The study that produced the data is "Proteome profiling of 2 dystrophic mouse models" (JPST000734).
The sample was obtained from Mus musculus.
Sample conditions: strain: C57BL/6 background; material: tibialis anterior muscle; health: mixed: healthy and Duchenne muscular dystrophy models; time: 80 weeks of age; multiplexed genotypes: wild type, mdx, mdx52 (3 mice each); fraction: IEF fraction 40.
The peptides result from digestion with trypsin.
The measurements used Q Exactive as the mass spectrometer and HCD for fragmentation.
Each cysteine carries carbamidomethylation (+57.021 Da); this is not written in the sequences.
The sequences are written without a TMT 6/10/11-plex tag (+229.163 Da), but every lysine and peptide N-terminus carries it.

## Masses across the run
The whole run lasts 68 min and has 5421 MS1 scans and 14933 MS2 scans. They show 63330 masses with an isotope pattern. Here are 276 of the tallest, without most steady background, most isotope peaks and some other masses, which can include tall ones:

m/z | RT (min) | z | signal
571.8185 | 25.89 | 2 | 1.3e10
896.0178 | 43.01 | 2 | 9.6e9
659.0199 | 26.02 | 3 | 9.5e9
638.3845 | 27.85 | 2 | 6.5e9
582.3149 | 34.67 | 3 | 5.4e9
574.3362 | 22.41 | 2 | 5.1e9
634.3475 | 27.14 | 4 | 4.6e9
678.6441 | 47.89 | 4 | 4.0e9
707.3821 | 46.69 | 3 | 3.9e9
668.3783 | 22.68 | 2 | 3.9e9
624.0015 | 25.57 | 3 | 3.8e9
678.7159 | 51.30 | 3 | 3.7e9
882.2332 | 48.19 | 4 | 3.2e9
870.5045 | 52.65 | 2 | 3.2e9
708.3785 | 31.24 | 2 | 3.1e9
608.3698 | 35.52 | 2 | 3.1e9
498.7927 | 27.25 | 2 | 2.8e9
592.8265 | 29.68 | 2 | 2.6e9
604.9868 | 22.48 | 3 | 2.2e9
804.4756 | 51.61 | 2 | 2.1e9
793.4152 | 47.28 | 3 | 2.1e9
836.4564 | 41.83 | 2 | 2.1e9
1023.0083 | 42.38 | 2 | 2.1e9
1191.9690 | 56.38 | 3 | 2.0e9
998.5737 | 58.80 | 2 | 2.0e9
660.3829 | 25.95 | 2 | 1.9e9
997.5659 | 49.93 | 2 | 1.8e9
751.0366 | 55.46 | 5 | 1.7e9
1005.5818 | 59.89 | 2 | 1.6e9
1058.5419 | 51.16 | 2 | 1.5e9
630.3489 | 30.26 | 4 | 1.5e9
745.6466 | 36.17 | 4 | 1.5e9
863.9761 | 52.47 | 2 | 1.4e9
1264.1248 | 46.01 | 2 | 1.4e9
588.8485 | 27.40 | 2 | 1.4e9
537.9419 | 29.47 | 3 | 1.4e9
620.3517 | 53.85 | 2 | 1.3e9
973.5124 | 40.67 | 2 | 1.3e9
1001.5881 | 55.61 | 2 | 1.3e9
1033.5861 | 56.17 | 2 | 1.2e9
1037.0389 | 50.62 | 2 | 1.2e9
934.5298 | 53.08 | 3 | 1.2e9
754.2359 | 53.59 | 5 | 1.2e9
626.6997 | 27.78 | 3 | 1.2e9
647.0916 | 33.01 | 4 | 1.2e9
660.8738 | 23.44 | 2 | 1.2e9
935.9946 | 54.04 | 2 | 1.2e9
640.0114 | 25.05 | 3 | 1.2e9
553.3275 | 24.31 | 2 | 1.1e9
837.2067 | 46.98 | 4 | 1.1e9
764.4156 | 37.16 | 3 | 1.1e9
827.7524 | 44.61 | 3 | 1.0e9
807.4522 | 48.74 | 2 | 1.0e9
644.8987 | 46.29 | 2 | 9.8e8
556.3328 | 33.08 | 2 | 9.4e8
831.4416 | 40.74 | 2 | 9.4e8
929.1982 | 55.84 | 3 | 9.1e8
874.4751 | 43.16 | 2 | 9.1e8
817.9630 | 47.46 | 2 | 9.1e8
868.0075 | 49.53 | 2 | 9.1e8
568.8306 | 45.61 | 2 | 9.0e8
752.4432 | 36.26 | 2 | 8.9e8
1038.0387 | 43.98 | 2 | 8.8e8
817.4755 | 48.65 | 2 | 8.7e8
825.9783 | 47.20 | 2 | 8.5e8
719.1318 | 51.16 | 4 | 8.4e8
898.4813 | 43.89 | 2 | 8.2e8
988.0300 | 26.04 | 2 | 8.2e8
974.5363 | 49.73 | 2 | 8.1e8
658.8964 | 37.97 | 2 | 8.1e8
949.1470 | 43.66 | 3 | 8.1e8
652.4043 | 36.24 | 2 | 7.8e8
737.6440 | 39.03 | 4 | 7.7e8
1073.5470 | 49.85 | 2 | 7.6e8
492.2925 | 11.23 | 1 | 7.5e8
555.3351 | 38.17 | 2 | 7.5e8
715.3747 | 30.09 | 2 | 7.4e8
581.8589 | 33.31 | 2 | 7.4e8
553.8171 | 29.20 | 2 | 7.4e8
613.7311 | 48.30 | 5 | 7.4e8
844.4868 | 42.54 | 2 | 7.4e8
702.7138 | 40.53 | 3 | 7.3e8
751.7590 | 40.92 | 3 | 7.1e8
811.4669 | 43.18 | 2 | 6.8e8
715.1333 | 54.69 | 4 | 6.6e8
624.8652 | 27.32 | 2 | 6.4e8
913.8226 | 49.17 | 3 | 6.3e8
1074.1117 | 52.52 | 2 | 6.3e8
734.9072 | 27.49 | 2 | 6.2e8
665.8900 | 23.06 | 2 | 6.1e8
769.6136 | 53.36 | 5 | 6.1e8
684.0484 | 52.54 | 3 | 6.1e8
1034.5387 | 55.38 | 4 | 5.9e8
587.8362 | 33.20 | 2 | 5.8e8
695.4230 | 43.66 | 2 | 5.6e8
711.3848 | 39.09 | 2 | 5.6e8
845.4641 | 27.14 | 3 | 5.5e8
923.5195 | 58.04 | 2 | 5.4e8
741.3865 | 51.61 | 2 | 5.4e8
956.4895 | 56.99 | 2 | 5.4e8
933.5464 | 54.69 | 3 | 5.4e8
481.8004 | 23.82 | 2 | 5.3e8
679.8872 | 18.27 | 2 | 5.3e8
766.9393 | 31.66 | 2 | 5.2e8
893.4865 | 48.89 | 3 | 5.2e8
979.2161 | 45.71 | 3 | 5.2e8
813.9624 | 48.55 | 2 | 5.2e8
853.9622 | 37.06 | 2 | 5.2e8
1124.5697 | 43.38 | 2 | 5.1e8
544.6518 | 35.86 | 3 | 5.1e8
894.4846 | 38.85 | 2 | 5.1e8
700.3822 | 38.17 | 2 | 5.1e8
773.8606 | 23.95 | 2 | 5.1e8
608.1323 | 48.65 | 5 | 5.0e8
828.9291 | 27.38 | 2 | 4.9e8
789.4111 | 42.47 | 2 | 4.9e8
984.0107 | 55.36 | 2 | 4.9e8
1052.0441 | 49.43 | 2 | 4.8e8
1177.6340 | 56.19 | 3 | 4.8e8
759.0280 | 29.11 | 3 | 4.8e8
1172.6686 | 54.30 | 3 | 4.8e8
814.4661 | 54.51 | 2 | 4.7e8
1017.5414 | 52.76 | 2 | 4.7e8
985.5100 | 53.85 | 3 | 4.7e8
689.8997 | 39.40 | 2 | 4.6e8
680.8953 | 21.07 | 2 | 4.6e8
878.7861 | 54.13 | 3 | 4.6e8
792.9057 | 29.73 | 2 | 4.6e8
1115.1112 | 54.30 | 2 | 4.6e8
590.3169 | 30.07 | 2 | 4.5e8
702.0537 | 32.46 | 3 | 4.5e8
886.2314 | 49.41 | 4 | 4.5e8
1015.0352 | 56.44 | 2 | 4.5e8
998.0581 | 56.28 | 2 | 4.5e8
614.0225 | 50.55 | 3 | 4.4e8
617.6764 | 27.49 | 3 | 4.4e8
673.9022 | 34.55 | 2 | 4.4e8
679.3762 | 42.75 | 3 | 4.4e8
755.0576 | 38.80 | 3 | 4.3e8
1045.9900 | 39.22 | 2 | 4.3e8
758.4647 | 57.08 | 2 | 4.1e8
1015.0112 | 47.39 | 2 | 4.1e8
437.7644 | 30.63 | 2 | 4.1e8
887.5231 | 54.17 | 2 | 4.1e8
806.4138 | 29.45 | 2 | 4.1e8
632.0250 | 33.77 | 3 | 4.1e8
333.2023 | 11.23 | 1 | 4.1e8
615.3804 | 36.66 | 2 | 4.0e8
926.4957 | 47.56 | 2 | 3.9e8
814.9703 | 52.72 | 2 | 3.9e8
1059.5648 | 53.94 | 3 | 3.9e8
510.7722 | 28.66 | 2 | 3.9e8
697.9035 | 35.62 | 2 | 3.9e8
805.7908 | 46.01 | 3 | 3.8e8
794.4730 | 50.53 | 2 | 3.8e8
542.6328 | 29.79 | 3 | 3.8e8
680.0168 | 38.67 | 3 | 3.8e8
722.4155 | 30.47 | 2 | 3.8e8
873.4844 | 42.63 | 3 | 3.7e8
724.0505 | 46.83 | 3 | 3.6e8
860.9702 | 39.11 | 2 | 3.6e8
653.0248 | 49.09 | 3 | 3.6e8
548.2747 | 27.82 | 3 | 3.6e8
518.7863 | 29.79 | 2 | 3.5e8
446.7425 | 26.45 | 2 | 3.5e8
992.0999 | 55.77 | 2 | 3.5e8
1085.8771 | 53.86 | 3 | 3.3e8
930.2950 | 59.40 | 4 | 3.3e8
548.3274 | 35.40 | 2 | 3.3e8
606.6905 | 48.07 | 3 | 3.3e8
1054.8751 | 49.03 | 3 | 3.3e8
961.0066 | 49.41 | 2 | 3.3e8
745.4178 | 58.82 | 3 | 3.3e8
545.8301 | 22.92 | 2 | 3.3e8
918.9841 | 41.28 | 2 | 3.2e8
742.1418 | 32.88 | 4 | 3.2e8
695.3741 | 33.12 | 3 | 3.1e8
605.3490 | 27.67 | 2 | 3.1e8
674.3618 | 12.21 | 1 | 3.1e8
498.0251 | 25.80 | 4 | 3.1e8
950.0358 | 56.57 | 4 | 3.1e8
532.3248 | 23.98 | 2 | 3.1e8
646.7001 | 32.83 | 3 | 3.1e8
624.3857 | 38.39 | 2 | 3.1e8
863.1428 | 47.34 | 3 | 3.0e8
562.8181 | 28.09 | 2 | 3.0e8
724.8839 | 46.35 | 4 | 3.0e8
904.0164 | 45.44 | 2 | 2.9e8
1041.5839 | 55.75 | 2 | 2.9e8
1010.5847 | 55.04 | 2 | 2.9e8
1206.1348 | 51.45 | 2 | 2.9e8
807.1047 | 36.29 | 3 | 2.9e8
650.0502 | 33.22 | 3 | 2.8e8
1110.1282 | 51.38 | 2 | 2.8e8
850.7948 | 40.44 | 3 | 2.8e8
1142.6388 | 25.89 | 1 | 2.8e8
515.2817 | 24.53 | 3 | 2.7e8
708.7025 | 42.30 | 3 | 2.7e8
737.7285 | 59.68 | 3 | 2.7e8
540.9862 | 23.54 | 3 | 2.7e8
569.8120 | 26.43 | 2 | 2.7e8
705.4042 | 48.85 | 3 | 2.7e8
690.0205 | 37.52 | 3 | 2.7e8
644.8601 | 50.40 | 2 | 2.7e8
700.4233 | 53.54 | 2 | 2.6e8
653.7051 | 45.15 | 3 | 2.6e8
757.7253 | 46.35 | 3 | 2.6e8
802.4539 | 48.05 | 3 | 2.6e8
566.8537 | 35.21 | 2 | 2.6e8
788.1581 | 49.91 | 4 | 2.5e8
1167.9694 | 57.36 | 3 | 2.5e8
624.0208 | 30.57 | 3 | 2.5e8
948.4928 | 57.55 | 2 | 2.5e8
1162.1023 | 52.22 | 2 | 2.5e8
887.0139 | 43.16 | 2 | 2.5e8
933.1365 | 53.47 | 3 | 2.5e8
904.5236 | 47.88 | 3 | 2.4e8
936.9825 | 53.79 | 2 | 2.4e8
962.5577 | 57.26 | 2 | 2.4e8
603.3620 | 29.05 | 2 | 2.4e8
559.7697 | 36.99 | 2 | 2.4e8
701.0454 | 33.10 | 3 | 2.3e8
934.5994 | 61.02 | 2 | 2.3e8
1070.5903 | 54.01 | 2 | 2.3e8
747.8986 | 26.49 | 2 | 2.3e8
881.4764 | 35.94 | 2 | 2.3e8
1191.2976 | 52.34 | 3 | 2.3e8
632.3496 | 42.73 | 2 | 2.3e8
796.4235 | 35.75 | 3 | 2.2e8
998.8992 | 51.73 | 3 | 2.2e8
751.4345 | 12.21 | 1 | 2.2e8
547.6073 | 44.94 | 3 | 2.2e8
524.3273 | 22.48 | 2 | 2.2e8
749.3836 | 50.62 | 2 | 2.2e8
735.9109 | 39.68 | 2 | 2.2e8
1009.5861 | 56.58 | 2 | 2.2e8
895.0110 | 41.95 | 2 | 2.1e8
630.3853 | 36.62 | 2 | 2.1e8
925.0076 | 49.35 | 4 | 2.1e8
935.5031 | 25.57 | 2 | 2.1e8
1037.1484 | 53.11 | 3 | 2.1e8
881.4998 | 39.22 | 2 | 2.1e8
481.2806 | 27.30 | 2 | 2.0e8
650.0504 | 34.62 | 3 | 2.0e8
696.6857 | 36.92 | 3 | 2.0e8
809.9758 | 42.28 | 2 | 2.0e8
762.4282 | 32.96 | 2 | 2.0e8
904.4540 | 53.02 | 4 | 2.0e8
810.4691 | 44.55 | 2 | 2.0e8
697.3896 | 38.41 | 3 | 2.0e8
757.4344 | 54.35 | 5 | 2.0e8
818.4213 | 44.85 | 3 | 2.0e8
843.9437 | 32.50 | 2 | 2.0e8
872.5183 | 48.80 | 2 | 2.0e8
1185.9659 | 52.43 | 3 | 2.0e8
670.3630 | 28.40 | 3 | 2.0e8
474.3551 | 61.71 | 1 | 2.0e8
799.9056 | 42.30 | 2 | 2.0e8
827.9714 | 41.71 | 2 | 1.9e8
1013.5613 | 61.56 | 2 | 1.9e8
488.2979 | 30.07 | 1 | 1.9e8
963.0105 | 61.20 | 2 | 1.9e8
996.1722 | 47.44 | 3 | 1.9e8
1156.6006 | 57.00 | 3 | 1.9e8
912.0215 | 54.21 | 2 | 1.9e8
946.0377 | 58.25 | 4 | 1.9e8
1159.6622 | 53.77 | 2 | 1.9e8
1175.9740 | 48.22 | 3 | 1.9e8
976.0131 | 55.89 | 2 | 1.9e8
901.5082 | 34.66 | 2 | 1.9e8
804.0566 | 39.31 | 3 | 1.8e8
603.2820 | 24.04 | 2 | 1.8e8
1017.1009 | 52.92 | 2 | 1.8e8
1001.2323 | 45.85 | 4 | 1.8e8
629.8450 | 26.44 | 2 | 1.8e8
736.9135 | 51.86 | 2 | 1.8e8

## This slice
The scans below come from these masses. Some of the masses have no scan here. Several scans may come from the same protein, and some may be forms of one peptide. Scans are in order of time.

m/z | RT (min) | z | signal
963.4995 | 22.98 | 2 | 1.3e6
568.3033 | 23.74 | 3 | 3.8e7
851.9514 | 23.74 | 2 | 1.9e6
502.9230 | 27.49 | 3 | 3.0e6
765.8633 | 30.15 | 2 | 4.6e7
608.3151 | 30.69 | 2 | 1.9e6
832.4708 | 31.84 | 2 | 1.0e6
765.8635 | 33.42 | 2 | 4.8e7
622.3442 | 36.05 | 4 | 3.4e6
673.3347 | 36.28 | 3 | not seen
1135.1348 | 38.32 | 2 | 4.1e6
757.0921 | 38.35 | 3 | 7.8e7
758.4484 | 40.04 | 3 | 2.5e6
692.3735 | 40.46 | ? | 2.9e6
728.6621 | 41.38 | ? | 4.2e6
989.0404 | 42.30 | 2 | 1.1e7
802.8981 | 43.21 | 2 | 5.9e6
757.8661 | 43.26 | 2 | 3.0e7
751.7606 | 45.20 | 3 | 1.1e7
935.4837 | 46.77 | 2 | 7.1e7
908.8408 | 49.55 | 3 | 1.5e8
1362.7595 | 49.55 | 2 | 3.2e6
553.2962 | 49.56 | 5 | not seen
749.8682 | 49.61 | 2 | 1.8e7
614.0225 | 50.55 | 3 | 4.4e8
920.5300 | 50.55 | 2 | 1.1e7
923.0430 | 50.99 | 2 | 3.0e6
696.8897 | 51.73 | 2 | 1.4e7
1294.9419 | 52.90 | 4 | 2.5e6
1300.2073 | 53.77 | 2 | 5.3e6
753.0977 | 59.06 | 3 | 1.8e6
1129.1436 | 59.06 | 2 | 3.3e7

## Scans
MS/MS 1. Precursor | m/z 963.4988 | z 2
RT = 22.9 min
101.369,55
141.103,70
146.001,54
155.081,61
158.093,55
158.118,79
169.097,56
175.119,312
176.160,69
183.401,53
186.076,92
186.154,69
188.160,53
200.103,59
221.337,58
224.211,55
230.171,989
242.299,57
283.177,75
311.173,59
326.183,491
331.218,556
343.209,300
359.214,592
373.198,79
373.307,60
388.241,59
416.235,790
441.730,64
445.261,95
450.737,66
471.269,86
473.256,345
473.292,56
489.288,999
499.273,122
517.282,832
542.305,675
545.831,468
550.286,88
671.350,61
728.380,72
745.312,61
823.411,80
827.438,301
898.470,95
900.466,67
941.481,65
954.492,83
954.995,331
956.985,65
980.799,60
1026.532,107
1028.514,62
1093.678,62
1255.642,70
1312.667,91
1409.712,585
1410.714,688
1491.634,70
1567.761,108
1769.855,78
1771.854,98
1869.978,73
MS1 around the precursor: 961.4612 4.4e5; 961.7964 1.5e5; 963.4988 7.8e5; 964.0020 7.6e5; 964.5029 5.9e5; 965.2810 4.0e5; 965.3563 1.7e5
Best match: EGTPGGTAQAGVEAQPAR
Match confidence: 0.99
Ion assignments:
- a3, 489.29
- tag ion, 230.17
- b3, 517.28
- b2, 416.24
- y15 M+1, 1410.71
- y5, 542.31
- b1, 359.21
- y15, 1409.71
- a1, 331.22
- y3-NH3, 326.18
- p-NH3++, 955.00
- y1, 175.12
- y8, 827.44
- y3, 343.21
- b3-H2O, 499.27
- y17, 1567.76
- y10, 1026.53
- y9, 898.47
- y14, 1312.67
- y4, 471.27
- p-H2O++, 954.49
- b6, 728.38
- b12, 1255.64
- int(PA-CO), 141.10
- b8, 900.47
- b9, 1028.51
- b5, 671.35
- int(PG), 155.08
- a2, 388.24
- int(AQ), 200.10
- int(PA), 169.10
- y1-NH3, 158.09

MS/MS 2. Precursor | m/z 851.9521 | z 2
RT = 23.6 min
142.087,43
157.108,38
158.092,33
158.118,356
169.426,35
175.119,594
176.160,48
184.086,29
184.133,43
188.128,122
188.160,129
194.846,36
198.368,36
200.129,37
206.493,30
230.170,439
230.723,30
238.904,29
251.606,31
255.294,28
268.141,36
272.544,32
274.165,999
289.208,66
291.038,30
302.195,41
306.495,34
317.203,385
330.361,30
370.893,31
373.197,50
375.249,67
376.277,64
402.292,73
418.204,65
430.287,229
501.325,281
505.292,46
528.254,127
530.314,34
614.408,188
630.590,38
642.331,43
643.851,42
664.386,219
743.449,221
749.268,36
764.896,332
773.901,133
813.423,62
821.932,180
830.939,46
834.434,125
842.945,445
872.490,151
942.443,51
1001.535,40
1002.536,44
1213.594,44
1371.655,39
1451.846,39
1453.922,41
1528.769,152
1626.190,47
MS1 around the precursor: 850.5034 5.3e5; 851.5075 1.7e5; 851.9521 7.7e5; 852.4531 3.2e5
Best match: SLALEEEQRQDR
Match confidence: 0.99
Ion assignments:
- y1, 175.12
- p-H2O++, 842.95
- tag ion, 230.17
- b1, 317.20
- b11++, 764.90
- b3, 501.33
- b2, 430.29
- b5, 743.45
- b4, 614.41
- b11, 1528.77
- b6, 872.49
- int(QRQD), 528.25
- a2, 402.29
- a1, 289.21
- y3, 418.20
- y7-H2O, 942.44
- b7 M+1, 1002.54
- b7, 1001.54
- y1-H2O, 157.11
- y1-NH3, 158.09

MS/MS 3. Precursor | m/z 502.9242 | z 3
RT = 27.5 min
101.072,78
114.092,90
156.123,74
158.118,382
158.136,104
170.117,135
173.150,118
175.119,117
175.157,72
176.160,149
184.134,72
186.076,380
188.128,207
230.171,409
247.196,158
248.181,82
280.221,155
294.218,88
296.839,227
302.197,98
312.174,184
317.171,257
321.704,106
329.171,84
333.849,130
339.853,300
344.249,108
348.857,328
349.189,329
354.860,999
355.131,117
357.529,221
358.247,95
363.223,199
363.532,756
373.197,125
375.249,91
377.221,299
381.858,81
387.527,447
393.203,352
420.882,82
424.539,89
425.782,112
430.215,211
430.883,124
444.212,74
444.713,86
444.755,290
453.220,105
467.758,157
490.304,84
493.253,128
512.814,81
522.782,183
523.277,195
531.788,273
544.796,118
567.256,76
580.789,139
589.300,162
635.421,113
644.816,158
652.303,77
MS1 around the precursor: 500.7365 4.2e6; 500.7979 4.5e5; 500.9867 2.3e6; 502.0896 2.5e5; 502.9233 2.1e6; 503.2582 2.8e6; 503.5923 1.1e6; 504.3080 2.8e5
Best match: KQYEDQLS with a calcium ion in place of two protons (+37.947 Da) (unlocalised)
Match confidence: 0.40
Ion assignments:
- tag ion, 230.17
- b4++, 523.28
- b6++, 644.82
- b5++, 580.79
- b2++, 358.25
- b1++, 294.22
- imm. Q, 101.07
- y4-H2O, 444.21

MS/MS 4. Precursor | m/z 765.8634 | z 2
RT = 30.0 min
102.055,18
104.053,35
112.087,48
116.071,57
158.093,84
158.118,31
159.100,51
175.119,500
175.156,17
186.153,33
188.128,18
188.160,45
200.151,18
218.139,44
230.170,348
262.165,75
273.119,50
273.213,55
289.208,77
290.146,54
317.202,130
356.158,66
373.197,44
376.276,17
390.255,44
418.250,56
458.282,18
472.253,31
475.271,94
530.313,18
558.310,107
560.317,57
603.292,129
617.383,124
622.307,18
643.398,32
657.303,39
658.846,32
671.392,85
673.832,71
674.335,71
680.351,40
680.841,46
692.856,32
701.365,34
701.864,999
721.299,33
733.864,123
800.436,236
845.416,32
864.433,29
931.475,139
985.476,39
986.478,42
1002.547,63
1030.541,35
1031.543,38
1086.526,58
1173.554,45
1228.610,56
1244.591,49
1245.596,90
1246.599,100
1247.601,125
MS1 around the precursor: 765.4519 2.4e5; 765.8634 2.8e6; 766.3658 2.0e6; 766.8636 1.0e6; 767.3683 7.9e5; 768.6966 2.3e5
Best match: STGM[Oxidation]IEM[Oxidation]VMDR
Match confidence: 0.85
Next best: STGM[Oxidation]IEMVM[Oxidation]DR (confidence 0.15)
The doubt is over which residue is modified.
Ion assignments for the leading candidate:
- y1, 175.12
- tag ion, 230.17
- b6-CH4SO, 800.44
- b1, 317.20
- y5-CH4SO, 603.29
- p-CH4SO++, 733.86
- b4-CH4SO, 558.31
- b3, 475.27
- b5-CH4SO, 671.39
- y1-NH3, 158.09
- a1, 289.21
- b2, 418.25
- y2, 290.15
- y2-NH3, 273.12
- imm. R-NH3, 112.09
- a2, 390.26
- imm. M, 104.05
- y7-CH4SO, 845.42
- b6, 864.43
- imm. E, 102.06
- b4, 622.31

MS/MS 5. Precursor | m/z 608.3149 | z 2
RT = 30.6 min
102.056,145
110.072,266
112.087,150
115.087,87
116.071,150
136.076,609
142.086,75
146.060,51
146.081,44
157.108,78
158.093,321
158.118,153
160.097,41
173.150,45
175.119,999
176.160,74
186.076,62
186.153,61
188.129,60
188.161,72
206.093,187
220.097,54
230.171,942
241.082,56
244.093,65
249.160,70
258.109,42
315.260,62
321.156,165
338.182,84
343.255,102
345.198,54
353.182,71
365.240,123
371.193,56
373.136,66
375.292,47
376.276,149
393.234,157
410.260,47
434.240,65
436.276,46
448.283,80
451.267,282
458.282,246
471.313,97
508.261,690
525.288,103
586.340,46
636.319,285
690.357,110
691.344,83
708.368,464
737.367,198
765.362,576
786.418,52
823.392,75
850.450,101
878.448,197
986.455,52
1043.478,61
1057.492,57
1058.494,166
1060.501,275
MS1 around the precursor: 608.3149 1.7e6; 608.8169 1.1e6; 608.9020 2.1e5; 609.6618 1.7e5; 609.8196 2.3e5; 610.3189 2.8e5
Best match: YDQELYR
Match confidence: 0.99
Ion assignments:
- y1, 175.12
- tag ion, 230.17
- b2, 508.26
- imm. Y, 136.08
- b4, 765.36
- y5, 708.37
- y1-NH3, 158.09
- b3, 636.32
- y3, 451.27
- a4, 737.37
- b5, 878.45
- y2-NH3, 321.16
- b1, 393.23
- imm. R-NH3, 112.09
- imm. E, 102.06
- a1, 365.24
- y5-H2O, 690.36
- a5, 850.45
- y2, 338.18
- y5-NH3, 691.34
- y1-H2O, 157.11
- y6, 823.39
- int(QEL-H2O), 353.18
- int(DQE), 373.14
- int(DQ), 244.09
- y3-NH3, 434.24
- int(QEL), 371.19
- int(QE), 258.11

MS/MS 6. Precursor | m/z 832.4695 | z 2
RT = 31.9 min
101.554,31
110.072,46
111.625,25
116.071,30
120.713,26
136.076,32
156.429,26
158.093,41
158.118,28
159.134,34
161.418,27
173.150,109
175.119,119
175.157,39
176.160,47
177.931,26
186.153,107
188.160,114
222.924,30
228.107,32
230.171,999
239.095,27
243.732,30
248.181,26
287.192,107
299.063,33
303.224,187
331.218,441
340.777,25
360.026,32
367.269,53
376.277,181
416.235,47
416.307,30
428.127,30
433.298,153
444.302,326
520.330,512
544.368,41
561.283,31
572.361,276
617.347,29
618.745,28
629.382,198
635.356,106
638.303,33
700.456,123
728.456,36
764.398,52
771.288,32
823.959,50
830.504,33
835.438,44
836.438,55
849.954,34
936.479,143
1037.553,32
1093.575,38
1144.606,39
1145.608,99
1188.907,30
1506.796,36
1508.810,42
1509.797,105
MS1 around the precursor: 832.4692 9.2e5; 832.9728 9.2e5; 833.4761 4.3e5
Best match: TIQGVTAEDSGK
Match confidence: 0.99
Ion assignments:
- tag ion, 230.17
- y3, 520.33
- b1, 331.22
- b2, 444.30
- b3, 572.36
- b4, 629.38
- a1, 303.22
- y1, 376.28
- y2, 433.30
- y7, 936.48
- a5, 700.46
- y4, 635.36
- y5, 764.40
- p-NH3++, 823.96
- y6, 835.44
- a3, 544.37
- b9, 1144.61
- b5, 728.46
- a2, 416.31
- y4-H2O, 617.35

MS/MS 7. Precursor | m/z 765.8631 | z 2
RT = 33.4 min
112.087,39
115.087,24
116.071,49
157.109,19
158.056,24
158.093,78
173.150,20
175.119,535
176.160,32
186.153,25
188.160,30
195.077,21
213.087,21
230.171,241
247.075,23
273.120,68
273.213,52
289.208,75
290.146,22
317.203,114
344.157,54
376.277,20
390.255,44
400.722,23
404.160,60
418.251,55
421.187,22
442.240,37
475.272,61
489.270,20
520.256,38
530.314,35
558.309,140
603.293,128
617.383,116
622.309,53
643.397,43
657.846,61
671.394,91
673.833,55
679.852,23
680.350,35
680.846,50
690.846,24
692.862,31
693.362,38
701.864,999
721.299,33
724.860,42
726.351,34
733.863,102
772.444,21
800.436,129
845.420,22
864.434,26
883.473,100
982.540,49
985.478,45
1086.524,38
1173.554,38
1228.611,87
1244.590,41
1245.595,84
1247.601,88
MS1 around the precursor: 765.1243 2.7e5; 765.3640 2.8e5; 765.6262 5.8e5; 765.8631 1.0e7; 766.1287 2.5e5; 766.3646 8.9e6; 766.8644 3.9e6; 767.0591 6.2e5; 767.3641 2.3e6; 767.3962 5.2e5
Same precursor as scan 4, but 3 min later. Recurring here: scan 4's b1, b2, b3, b4, b6, y1 and y2.
Best match: STGM[Oxidation]IEM[Oxidation]VMDR
Match confidence: 0.99
Ion assignments:
- y1, 175.12
- tag ion, 230.17
- b4-CH4SO, 558.31
- b6-CH4SO, 800.44
- y5-CH4SO, 603.29
- b1, 317.20
- p-CH4SO++, 733.86
- b5-CH4SO, 671.39
- y1-NH3, 158.09
- a1, 289.21
- y2-NH3, 273.12
- b3, 475.27
- y3-NH3, 404.16
- b2, 418.25
- b4, 622.31
- a2, 390.26
- imm. R-NH3, 112.09
- y4, 520.26
- b6, 864.43
- y2, 290.15
- y3, 421.19
- y7-CH4SO, 845.42
- y1-H2O, 157.11

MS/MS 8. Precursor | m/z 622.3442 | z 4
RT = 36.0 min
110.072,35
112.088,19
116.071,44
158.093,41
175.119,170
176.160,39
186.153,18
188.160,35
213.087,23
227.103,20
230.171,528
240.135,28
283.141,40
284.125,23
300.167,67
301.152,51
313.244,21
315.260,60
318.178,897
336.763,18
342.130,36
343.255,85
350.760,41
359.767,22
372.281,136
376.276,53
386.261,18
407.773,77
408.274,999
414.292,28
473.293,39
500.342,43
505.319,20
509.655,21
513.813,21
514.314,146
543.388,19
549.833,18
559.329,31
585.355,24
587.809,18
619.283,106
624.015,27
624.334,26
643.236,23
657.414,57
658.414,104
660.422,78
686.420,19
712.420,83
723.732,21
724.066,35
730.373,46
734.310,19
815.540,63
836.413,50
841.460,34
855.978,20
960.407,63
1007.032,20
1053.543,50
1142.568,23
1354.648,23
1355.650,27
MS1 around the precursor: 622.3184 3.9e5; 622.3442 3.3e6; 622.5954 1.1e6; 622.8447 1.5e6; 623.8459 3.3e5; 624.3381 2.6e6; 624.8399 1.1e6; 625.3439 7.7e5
Best match: IKDPDAAKPEDWDE[Methyl]R
Match confidence: 0.90
Ion assignments:
- b3++, 408.27
- y2, 318.18
- tag ion, 230.17
- y1, 175.12
- b5++, 514.31
- y4, 619.28
- b1, 343.26
- int(PDAAK), 712.42
- y2-H2O, 300.17
- b3, 815.54
- y7, 960.41
- a1, 315.26
- y2-NH3, 301.15
- y12++, 836.41
- y10++, 730.37
- int(AAK), 500.34
- b2++, 350.76
- y1-NH3, 158.09
- int(KD), 473.29
- int(PED), 342.13
- b13+++ M+1, 724.07
- b7++, 585.36
- int(DP), 213.09
- int(PDA), 284.13
- int(PEDWD), 643.24
- b13+++, 723.73
- b8+++, 509.66
- int(PE), 227.10
- y5, 734.31
- imm. R-NH3, 112.09
- b6++, 549.83

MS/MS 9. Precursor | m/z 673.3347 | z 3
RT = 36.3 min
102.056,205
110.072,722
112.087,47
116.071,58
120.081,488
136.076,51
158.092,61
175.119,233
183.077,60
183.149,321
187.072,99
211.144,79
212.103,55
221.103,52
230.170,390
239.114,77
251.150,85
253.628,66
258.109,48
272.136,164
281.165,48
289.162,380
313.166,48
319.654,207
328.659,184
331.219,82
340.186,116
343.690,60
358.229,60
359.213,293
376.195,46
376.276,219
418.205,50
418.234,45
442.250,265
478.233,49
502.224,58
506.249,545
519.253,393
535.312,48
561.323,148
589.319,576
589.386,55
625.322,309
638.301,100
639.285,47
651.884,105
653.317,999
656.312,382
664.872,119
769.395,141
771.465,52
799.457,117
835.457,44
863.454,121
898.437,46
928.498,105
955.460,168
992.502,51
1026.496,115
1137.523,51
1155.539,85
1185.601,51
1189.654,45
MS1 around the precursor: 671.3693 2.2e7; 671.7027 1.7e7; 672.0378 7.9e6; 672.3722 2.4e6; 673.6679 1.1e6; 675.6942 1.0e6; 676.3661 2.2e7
Best match: EM[Oxidation]FPIEAGEIHTENR
Match confidence: 0.99
Ion assignments:
- b3, 653.32
- imm. H, 110.07
- b3-CH4SO, 589.32
- b2, 506.25
- imm. F, 120.08
- y4, 519.25
- tag ion, 230.17
- y5, 656.31
- y2, 289.16
- int(PI-CO), 183.15
- a3, 625.32
- b1, 359.21
- b2-CH4SO, 442.25
- y1, 175.12
- y5-H2O++, 319.65
- imm. E, 102.06
- y5++, 328.66
- y8, 955.46
- y2-NH3, 272.14
- y6, 769.40
- b5, 863.45
- b5-CH4SO, 799.46
- int(PIE), 340.19
- y9, 1026.50
- b6-CH4SO, 928.50
- y5-H2O, 638.30
- int(GE), 187.07
- y10, 1155.54
- int(IH), 251.15
- a1, 331.22
- int(PI), 211.14
- int(HT), 239.11
- y1-NH3, 158.09
- y4-NH3, 502.22
- int(HT-H2O), 221.10
- b9-CH4SO, 1185.60
- y10-H2O, 1137.52
- b6, 992.50
- y3, 418.21
- y8++, 478.23
- int(EAG), 258.11
- y5-NH3, 639.29
- imm. R-NH3, 112.09
- y6-H2O++, 376.20
- y7, 898.44
- a5, 835.46

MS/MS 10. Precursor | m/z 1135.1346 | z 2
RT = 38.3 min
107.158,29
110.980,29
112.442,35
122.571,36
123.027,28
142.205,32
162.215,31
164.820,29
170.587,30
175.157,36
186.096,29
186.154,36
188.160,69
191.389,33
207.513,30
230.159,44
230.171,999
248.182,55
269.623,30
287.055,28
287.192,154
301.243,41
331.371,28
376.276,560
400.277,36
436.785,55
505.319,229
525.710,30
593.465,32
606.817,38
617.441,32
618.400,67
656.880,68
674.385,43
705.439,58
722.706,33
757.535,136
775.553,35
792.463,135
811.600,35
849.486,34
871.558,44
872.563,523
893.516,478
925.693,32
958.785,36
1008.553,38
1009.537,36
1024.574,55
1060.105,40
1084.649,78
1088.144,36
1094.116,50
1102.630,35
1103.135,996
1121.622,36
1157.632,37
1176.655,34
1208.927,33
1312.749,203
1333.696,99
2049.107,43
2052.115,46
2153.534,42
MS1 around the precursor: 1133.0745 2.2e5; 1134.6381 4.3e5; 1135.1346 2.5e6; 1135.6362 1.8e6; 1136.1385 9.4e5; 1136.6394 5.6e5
Best match: GLKDM[Oxidation]ELDTSSIEK
Match confidence: 0.99
Ion assignments:
- tag ion, 230.17
- p-CH4SO++, 1103.14
- y1, 376.28
- b4, 872.56
- y6, 893.52
- y2, 505.32
- b8-CH4SO, 1312.75
- b1, 287.19
- b3, 757.54
- y5, 792.46
- b6-CH4SO, 1084.65
- y3, 618.40
- y4, 705.44
- y8, 1121.62
- b2, 400.28

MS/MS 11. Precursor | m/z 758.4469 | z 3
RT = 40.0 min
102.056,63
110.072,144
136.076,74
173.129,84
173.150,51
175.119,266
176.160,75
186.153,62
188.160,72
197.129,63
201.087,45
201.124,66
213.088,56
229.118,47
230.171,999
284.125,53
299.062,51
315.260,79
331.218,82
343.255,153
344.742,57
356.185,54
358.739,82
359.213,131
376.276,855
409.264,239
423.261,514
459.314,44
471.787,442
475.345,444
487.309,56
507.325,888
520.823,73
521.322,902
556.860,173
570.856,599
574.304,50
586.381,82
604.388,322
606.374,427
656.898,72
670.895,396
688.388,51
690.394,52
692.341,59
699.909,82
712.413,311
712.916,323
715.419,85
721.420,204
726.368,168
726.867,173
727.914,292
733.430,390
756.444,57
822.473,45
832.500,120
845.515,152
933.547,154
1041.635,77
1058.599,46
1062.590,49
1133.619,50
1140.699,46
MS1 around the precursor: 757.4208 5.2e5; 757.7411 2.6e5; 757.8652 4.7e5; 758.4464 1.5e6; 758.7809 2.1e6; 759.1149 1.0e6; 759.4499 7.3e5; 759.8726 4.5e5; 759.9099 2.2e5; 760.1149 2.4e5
Best match: EKEPVVAETVEEVK
Match confidence: 0.99
Ion assignments:
- tag ion, 230.17
- b5++, 521.32
- y1, 376.28
- b6++, 570.86
- b3++, 423.26
- y2, 475.35
- b4++, 471.79
- b7++, 606.37
- b8++, 670.90
- y4, 733.43
- b9-H2O++ M+1, 712.92
- y3, 604.39
- b9-H2O++, 712.41
- b9++, 721.42
- y6, 933.55
- b3, 845.52
- b1, 359.21
- y5, 832.50
- y4-H2O, 715.42
- int(TV-CO), 173.13
- b2++, 358.74
- y3-H2O, 586.38
- a1, 331.22
- b5, 1041.64
- int(TV), 201.12
- imm. E, 102.06
- int(PV), 197.13
- int(KE), 487.31
- y8, 1133.62
- y7, 1062.59
- int(VE), 229.12
- b6, 1140.70
- int(AE), 201.09
- int(KE-CO), 459.31

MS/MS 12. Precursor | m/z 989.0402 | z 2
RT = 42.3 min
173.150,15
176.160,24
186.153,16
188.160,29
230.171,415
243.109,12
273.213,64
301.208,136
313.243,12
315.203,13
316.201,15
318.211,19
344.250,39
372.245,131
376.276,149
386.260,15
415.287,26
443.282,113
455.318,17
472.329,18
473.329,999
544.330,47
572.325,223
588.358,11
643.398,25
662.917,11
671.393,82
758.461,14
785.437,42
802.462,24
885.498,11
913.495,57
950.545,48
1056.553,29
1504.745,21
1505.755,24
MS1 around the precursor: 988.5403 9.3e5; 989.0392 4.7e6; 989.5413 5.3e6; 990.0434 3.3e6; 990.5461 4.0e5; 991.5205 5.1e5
Best match: AAAEVNQE[Methyl]YGLDPK
Match confidence: 0.90
Ion assignments:
- y2, 473.33
- tag ion, 230.17
- b4, 572.33
- y1, 376.28
- b1, 301.21
- b2, 372.25
- b3, 443.28
- b5, 671.39
- a1, 273.21
- b7, 913.50
- a4, 544.33
- b6, 785.44
- a2, 344.25
- b8, 1056.55
- a3, 415.29
- a5, 643.40
- b12 M+1, 1505.76
- b12, 1504.75
- y2-H2O, 455.32
- y5, 758.46
- int(NQ), 243.11
- y3, 588.36
- a7, 885.50

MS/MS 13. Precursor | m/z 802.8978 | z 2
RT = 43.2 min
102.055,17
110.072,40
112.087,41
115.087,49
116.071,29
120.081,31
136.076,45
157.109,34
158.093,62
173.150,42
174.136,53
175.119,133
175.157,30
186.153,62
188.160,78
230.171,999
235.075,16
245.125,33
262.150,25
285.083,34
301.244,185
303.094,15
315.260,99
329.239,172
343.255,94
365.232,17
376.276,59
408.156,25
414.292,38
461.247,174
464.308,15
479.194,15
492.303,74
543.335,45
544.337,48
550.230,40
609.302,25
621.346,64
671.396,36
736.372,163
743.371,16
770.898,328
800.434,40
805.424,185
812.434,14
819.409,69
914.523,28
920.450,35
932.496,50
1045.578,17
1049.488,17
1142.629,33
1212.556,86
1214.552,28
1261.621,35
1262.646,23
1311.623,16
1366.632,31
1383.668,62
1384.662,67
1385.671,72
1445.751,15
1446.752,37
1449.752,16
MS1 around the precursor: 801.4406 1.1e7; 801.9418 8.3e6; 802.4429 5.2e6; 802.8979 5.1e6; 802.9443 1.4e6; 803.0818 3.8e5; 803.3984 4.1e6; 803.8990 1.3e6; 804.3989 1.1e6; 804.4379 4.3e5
Best match: VYEDM[Oxidation]ILAM[Dioxidation]SR
Match confidence: 0.90
Ion assignments:
- tag ion, 230.17
- p-CH4SO++, 770.90
- a1, 301.24
- y7-CH4SO, 805.42
- int(ILAM[Dioxidation]), 461.25
- b1, 329.24
- b4, 736.37
- y1, 175.12
- y10-CH4SO, 1212.56
- b2, 492.30
- b5-CH4SO, 819.41
- b3, 621.35
- y1-NH3, 158.09
- b6-CH4SO, 932.50
- imm. Y, 136.08
- imm. R-NH3, 112.09
- y8-CH4SO, 920.45
- y1-H2O, 157.11
- y2-NH3, 245.13
- y5, 609.30
- y3-NH3, 408.16
- y2, 262.15
- b7-CH4SO, 1045.58
- imm. E, 102.06
- y4-NH3, 479.19
- a2, 464.31

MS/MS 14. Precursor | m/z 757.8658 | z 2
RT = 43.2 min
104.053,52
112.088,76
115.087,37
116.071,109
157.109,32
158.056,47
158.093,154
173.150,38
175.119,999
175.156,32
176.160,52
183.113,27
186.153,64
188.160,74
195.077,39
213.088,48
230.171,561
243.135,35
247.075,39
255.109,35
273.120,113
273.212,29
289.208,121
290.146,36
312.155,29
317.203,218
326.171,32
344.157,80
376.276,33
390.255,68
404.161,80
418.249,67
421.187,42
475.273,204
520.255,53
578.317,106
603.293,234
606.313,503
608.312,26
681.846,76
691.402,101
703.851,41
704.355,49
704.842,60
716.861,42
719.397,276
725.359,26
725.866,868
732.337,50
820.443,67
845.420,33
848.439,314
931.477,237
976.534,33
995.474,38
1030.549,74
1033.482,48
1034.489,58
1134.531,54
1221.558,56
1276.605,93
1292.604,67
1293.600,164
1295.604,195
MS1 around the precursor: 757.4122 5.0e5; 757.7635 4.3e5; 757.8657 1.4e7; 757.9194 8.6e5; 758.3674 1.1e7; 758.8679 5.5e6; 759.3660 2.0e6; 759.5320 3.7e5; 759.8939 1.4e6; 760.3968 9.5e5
Against scan 7, this peptide measures about 15.99 Da lighter. Recurring here: that scan's b1, b2, b3, y1, y2, y3 and y4. Shifted by that mass: that scan's b4 to 606.31, b6 to 848.44.
Best match: STGMIEM[Oxidation]VMDR
Match confidence: 0.99
Ion assignments:
- y1, 175.12
- p-CH4SO++, 725.87
- tag ion, 230.17
- b4, 606.31
- b6, 848.44
- b5, 719.40
- b7-CH4SO, 931.48
- y5-CH4SO, 603.29
- b1, 317.20
- b3, 475.27
- y1-NH3, 158.09
- a1, 289.21
- y2-NH3, 273.12
- a4, 578.32
- a5, 691.40
- b10-CH4SO, 1276.61
- y3-NH3, 404.16
- imm. R-NH3, 112.09
- b8-CH4SO, 1030.55
- a2, 390.26
- b2, 418.25
- a6, 820.44
- y9-CH4SO M+1, 1034.49
- y10-CH4SO, 1134.53
- y4, 520.26
- imm. M, 104.05
- y6-CH4SO, 732.34
- y9-CH4SO, 1033.48
- y3, 421.19
- int(MD), 247.08
- b7, 995.47
- y2, 290.15
- int(IE), 243.14
- y7-CH4SO, 845.42
- y1-H2O, 157.11

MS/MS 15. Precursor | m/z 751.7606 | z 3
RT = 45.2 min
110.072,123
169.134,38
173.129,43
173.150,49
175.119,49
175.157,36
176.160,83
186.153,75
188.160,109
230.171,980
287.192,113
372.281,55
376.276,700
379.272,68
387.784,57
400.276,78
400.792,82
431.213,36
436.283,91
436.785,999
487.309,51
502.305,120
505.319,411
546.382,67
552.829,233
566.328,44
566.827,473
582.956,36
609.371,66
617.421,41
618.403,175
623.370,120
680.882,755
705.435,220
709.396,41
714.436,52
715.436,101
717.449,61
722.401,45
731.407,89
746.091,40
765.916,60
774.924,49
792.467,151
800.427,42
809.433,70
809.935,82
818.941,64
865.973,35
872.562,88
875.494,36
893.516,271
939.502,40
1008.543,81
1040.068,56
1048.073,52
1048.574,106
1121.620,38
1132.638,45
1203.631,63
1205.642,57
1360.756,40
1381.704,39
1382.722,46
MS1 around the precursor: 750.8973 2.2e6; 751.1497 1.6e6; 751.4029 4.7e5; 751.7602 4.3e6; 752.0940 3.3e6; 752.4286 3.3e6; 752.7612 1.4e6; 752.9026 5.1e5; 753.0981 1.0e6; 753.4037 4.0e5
Compared with scan 10, the neutral mass is about 15.99 Da lighter. The peaks in common include scan 10's b4, y1, y2, y3, y4, y5, y6 and y8.
Best match: GLKDMELDTSSIEK
Match confidence: 0.99
Ion assignments:
- b4++, 436.79
- tag ion, 230.17
- b8++, 680.88
- y1, 376.28
- b6++, 566.83
- y2, 505.32
- y6, 893.52
- y4, 705.44
- y3, 618.40
- y5, 792.47
- b7++, 623.37
- b5++, 502.31
- b1, 287.19
- b9++, 731.41
- b4, 872.56
- b11-H2O++ M+1, 809.94
- y7, 1008.54
- b2, 400.28
- b11-H2O++, 809.43
- b3++, 379.27
- b10-H2O++, 765.92
- a2, 372.28
- y2-H2O, 487.31
- b10++, 774.92
- b9-H2O++, 722.40
- b6, 1132.64
- b13++, 939.50
- b8, 1360.76
- p-NH3+++, 746.09
- y10, 1381.70
- y8, 1121.62
- b12-H2O++, 865.97

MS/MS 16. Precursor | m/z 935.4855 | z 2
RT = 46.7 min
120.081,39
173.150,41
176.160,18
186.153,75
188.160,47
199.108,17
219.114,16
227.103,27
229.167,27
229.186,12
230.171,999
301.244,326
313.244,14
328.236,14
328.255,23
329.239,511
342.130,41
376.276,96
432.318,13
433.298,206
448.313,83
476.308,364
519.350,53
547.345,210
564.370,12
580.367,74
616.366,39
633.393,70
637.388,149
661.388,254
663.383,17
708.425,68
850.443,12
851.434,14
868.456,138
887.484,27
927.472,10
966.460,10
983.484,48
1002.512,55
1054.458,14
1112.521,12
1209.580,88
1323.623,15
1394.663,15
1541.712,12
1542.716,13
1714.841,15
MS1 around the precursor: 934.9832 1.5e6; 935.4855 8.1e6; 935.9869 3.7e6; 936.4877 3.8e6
Best match: VFANPEDCAGFGK
Match confidence: 0.99
Ion assignments:
- tag ion, 230.17
- b1, 329.24
- b2, 476.31
- a1, 301.24
- b4, 661.39
- b3, 547.35
- y2, 433.30
- y4, 637.39
- y6, 868.46
- y1, 376.28
- y9, 1209.58
- a2, 448.31
- y3, 580.37
- a4, 633.39
- y5, 708.43
- b7, 1002.51
- a3, 519.35
- y7, 983.48
- int(PED), 342.13
- imm. F, 120.08
- b6, 887.48
- int(PE), 227.10
- int(PE-CO), 199.11
- int(FA), 219.11
- y10, 1323.62
- y11, 1394.66
- y6-NH3, 851.43
- y8, 1112.52
- y7-NH3, 966.46

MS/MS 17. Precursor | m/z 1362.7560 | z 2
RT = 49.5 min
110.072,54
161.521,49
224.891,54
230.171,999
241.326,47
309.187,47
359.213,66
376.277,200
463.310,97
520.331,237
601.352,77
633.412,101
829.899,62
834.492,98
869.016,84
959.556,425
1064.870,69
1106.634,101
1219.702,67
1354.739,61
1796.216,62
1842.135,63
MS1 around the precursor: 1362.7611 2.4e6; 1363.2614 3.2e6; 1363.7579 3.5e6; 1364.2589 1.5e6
Best match: EKGADFLVTEVENGGSLGSK
Match confidence: 0.90
Ion assignments:
- tag ion, 230.17
- b5, 959.56
- y3, 520.33
- y1, 376.28
- y4, 633.41
- b6, 1106.63
- y7, 834.49
- y2, 463.31
- int(KGAD), 601.35
- b7, 1219.70
- b1, 359.21

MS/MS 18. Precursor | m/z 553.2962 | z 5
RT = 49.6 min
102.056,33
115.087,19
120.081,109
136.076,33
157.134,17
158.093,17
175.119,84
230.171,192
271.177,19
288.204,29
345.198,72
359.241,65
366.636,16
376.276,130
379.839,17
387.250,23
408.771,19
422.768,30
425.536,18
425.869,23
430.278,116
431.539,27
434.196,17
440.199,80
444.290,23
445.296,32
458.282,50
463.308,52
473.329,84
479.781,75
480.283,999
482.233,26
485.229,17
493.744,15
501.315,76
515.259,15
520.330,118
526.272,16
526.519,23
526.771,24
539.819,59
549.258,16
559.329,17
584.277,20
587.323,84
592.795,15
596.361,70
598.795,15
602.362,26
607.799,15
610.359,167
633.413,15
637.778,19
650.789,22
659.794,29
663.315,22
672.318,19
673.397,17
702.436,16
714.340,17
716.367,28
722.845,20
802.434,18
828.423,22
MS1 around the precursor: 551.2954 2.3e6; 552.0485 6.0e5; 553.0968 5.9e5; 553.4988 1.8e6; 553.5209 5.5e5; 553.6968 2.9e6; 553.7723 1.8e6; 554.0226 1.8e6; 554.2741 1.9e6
Compared with scan 17, this peptide measures about 37.95 Da heavier. The peaks in common include scan 17's y1, y2, y3 and y4.
Best match: EKGADFLVTEVENGGSLGSK plus a calcium ion in place of two protons (+37.947 Da), site not determined
Match confidence: 0.90
Ion assignments:
- b5++, 480.28
- tag ion, 230.17
- b7++, 610.36
- y1, 376.28
- y3, 520.33
- imm. F, 120.08
- y2, 463.31
- imm. E, 102.06
- y2-H2O, 445.30
- b4++, 422.77
- b3++, 387.25
- y11-H2O++, 663.32
- y12++, 722.85
- y11++, 672.32
- y9-H2O++, 549.26
- y5-H2O, 702.44
- y4, 633.41
- y10-H2O++, 598.80
- y10++, 607.80

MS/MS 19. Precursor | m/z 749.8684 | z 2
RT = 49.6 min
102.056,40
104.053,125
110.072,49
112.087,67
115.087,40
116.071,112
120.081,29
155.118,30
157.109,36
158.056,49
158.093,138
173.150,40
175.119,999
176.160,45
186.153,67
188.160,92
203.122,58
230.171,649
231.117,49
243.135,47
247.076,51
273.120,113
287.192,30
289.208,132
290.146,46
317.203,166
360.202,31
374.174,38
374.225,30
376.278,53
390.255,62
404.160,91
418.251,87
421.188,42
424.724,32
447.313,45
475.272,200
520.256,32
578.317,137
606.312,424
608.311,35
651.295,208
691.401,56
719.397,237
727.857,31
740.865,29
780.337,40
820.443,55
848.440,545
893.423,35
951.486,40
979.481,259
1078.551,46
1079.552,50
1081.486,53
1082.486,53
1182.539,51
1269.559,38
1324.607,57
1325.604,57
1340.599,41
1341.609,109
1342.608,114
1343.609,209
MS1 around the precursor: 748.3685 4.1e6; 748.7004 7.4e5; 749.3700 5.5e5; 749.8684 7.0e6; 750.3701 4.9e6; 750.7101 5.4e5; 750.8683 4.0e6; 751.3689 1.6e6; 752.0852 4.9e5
Against scan 14, this peptide measures about 15.99 Da lighter. The peaks in common include that scan's b3, b4, b5, b6, y1, y2, y3 and y4. Shifted by that mass: scan 14's b7 to 979.48.
Best match: STGMIEMVMDR
Match confidence: 0.99
Ion assignments:
- y1, 175.12
- tag ion, 230.17
- b6, 848.44
- b4, 606.31
- b7, 979.48
- b5, 719.40
- y5, 651.30
- b3, 475.27
- b1, 317.20
- y1-NH3, 158.09
- a4, 578.32
- a1, 289.21
- imm. M, 104.05
- y2-NH3, 273.12
- y3-NH3, 404.16
- b2, 418.25
- imm. R-NH3, 112.09
- a2, 390.26
- int(MV-CO), 203.12
- b10 M+1, 1325.60
- b10, 1324.61
- a5, 691.40
- a6, 820.44
- y9 M+1, 1082.49
- y9, 1081.49
- y10, 1182.54
- int(MD), 247.08
- b8 M+1, 1079.55
- int(MV), 231.12
- int(IE), 243.14
- b8, 1078.55
- y2, 290.15
- y3, 421.19
- y6, 780.34
- imm. E, 102.06
- a7, 951.49
- int(MIE), 374.17
- y1-H2O, 157.11
- y7, 893.42
- y4, 520.26
- p-H2O++, 740.87

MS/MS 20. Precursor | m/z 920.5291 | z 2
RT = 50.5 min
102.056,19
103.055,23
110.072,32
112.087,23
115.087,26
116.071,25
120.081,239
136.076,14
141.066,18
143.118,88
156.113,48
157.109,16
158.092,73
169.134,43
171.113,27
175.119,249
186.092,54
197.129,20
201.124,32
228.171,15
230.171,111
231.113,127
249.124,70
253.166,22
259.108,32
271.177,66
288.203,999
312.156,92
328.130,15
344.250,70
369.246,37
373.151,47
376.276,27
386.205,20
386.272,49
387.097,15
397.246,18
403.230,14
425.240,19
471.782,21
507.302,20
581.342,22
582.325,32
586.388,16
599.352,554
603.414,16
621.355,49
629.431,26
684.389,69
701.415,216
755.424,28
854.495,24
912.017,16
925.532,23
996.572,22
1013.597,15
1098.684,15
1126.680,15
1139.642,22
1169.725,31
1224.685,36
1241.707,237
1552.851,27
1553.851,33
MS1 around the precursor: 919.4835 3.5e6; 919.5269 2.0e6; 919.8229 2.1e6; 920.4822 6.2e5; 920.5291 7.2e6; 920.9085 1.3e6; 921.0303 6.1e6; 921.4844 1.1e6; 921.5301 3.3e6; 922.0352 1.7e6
Best match: RISDAVAALDPVDLR
Match confidence: 0.99
Ion assignments:
- y2, 288.20
- y5, 599.35
- y1, 175.12
- b10, 1241.71
- b4, 701.42
- tag ion, 230.17
- int(DPV), 312.16
- int(AV-CO), 143.12
- y1-NH3, 158.09
- b4-NH3, 684.39
- y2-NH3, 271.18
- b1, 386.27
- b10++, 621.36
- int(PV-CO), 169.13
- b10-NH3, 1224.69
- b13 M+1, 1553.85
- int(IS), 201.12
- y5-NH3, 582.33
- b5-NH3, 755.42
- b13, 1552.85
- int(AV), 171.11
- b6-NH3, 854.50
- imm. R-NH3, 112.09
- b7-NH3, 925.53
- b8-NH3, 996.57
- y5-H2O, 581.34
- y11, 1139.64
- b7++, 471.78
- int(PV), 197.13
- b8++, 507.30
- y3-NH3, 386.21
- int(LDPV), 425.24
- p-NH3++, 912.02
- b3, 586.39
- y1-H2O, 157.11
- b9, 1126.68
- b8, 1013.60
- a9, 1098.68
- y3, 403.23

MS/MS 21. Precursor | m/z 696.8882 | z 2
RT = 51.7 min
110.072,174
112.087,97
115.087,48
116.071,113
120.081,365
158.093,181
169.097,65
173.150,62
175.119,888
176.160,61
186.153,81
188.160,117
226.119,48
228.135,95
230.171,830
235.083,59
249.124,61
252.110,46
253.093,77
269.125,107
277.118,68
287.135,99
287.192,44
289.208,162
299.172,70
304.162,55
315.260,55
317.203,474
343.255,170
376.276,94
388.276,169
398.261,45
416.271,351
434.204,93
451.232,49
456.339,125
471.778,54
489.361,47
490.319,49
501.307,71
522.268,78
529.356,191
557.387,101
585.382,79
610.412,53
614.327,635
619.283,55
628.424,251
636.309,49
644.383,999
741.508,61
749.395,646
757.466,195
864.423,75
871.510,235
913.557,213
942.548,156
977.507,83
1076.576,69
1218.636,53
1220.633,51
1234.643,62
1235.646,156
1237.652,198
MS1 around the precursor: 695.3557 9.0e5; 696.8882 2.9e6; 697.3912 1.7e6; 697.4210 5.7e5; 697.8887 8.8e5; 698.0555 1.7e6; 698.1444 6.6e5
Best match: SVLDLNAFER
Match confidence: 0.99
Ion assignments:
- b4, 644.38
- y1, 175.12
- tag ion, 230.17
- y6, 749.40
- b1, 317.20
- imm. F, 120.08
- b2, 416.27
- b6, 871.51
- b5, 757.47
- b3, 529.36
- y1-NH3, 158.09
- a2, 388.28
- a1, 289.21
- b7, 942.55
- y2-NH3, 287.14
- imm. R-NH3, 112.09
- int(LN), 228.14
- y3-NH3, 434.20
- y8, 977.51
- y4, 522.27
- y7, 864.42
- int(LNA), 299.17
- y9, 1076.58
- int(FE), 277.12
- int(FE-CO), 249.12
- y5-NH3, 619.28
- y2, 304.16
- y3, 451.23
- y5, 636.31
- b2-H2O, 398.26

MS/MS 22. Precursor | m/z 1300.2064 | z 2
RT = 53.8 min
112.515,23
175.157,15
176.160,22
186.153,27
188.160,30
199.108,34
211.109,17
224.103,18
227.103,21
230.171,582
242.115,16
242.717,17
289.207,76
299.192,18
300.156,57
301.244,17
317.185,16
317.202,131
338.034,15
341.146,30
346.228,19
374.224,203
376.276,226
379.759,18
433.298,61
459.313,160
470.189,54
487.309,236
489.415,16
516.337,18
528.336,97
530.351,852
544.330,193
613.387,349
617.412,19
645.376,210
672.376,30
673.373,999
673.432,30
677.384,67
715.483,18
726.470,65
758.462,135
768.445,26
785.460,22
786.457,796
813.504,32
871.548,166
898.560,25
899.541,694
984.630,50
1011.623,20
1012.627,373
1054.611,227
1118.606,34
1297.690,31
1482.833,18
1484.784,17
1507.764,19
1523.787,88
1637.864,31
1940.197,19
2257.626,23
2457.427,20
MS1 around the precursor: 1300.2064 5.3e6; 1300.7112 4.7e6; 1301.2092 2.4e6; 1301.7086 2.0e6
Best match: SGLGELILPENEPGSSIM[Oxidation]PGK
Match confidence: 0.99
Ion assignments:
- b5, 673.37
- y3, 530.35
- b6, 786.46
- b7, 899.54
- tag ion, 230.17
- b8, 1012.63
- y4-CH4SO, 613.39
- b3, 487.31
- y9-CH4SO, 1054.61
- y1, 376.28
- a5, 645.38
- b2, 374.22
- b4, 544.33
- a7, 871.55
- a3, 459.31
- a6, 758.46
- b1, 317.20
- y13-CH4SO, 1523.79
- a1, 289.21
- y4, 677.38
- y5-CH4SO, 726.47
- y2, 433.30
- int(LGE), 300.16
- int(PENE), 470.19
- a8, 984.63
- int(PE-CO), 199.11
- y9, 1118.61
- y6-CH4SO, 813.50
- y11-CH4SO, 1297.69
- int(PEN), 341.15
- b6-H2O, 768.45
- int(PE), 227.10
- a2, 346.23
- int(PGS-H2O), 224.10
- a4, 516.34
- int(PGS), 242.12

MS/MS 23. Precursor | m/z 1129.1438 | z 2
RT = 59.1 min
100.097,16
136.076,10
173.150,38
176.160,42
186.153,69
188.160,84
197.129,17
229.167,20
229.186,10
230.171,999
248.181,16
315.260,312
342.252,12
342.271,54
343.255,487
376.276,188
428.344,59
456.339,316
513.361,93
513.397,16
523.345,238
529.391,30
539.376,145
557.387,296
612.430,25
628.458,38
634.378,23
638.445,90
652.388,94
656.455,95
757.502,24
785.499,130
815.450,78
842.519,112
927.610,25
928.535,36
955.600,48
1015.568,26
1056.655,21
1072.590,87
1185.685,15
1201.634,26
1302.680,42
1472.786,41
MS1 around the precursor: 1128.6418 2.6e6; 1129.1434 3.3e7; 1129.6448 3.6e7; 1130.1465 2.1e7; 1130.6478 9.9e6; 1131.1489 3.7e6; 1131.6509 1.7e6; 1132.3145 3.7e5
Best match: ILTVEGLTEGSLYEFK
Match confidence: 0.99
Ion assignments:
- tag ion, 230.17
- b1, 343.26
- b2, 456.34
- a1, 315.26
- b3, 557.39
- y2, 523.35
- y1, 376.28
- b3-H2O, 539.38
- b5, 785.50
- b6, 842.52
- b4, 656.46
- y3, 652.39
- b4-H2O, 638.45
- y7, 1072.59
- y4, 815.45
- a2, 428.34
- b7, 955.60
- y9, 1302.68
- y11, 1472.79
- a4, 628.46
- y5, 928.54
- a3, 529.39
- y6, 1015.57
- y8, 1201.63
- a7, 927.61
- a5, 757.50
- y3-H2O, 634.38
- b8, 1056.66
- b9, 1185.69
- imm. Y, 136.08

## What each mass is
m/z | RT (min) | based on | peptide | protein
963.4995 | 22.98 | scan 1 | EGTPGGTAQAGVEAQPAR | Ryr1
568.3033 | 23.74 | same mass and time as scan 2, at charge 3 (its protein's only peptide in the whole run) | SLALEEEQRQDR | Hhatl (rests on one peptide)
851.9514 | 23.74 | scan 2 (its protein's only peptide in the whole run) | SLALEEEQRQDR | Hhatl (rests on one peptide)
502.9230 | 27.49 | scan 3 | KQYEDQLS + a calcium ion in place of two protons (+37.947 Da) (site open) (only a guess) | Ryr1, if the peptide is right
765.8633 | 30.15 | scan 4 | STGM[Oxidation]IEM[Oxidation]VMDR (site uncertain) | Myom2
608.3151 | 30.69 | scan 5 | YDQELYR | Ryr1
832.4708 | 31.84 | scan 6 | TIQGVTAEDSGK | Myom2
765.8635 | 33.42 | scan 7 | STGM[Oxidation]IEM[Oxidation]VMDR | Myom2
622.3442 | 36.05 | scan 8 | IKDPDAAKPEDWDE[Methyl]R | Calr
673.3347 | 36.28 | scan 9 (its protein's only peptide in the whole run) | EM[Oxidation]FPIEAGEIHTENR | Ncf1 (rests on one peptide)
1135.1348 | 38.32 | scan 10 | GLKDM[Oxidation]ELDTSSIEK | Ryr1
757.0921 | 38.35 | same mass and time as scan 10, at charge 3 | GLKDM[Oxidation]ELDTSSIEK | Ryr1
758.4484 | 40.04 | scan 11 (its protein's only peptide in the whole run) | EKEPVVAETVEEVK | Mrpl50 (rests on one peptide)
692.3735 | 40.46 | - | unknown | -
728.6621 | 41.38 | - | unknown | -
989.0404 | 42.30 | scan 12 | AAAEVNQE[Methyl]YGLDPK | Fh
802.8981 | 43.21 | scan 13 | VYEDM[Oxidation]ILAM[Dioxidation]SR | Myom2
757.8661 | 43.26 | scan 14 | STGMIEM[Oxidation]VMDR | Myom2
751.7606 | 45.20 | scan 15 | GLKDMELDTSSIEK | Ryr1
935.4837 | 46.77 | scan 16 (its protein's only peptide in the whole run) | VFANPEDCAGFGK | Mgst1 (rests on one peptide)
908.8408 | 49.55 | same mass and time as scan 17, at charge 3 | EKGADFLVTEVENGGSLGSK | Pkm
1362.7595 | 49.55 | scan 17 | EKGADFLVTEVENGGSLGSK | Pkm
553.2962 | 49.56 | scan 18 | EKGADFLVTEVENGGSLGSK + a calcium ion in place of two protons (+37.947 Da) (site open) | Pkm
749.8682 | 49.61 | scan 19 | STGMIEMVMDR | Myom2
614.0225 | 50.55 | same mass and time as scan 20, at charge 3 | RISDAVAALDPVDLR | Myom2
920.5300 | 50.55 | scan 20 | RISDAVAALDPVDLR | Myom2
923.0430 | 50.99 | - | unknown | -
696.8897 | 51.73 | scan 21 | SVLDLNAFER | Ryr1 (or a close relative)
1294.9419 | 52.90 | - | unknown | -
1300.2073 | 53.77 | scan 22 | SGLGELILPENEPGSSIM[Oxidation]PGK | Fh
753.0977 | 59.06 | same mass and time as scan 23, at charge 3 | ILTVEGLTEGSLYEFK | Myom2
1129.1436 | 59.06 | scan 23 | ILTVEGLTEGSLYEFK | Myom2

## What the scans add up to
- Scans 1, 5, 10, 15 and 21: 4 peptides of Ryanodine receptor 1 (Ryr1, E9PZQ0). These scans cover residues 1356-1373, 2692-2698, 2941-2954 and 3843-3852 of its 5035 residues. 1 of the peptides could also come from a close relative. Scan 3 may belong here too.
- Scans 4, 6, 7, 13, 14, 19, 20 and 23: 5 peptides of Myomesin 2 (Myom2, Q14BI5). These scans cover residues 470-484, 769-784, 1069-1079, 1219-1229 and 1404-1415 of its 1463 residues.
- Scans 12 and 22: 2 peptides of Fumarate hydratase, mitochondrial (Fh, P97807). These scans cover residues 99-112 and 348-368 of its 507 residues.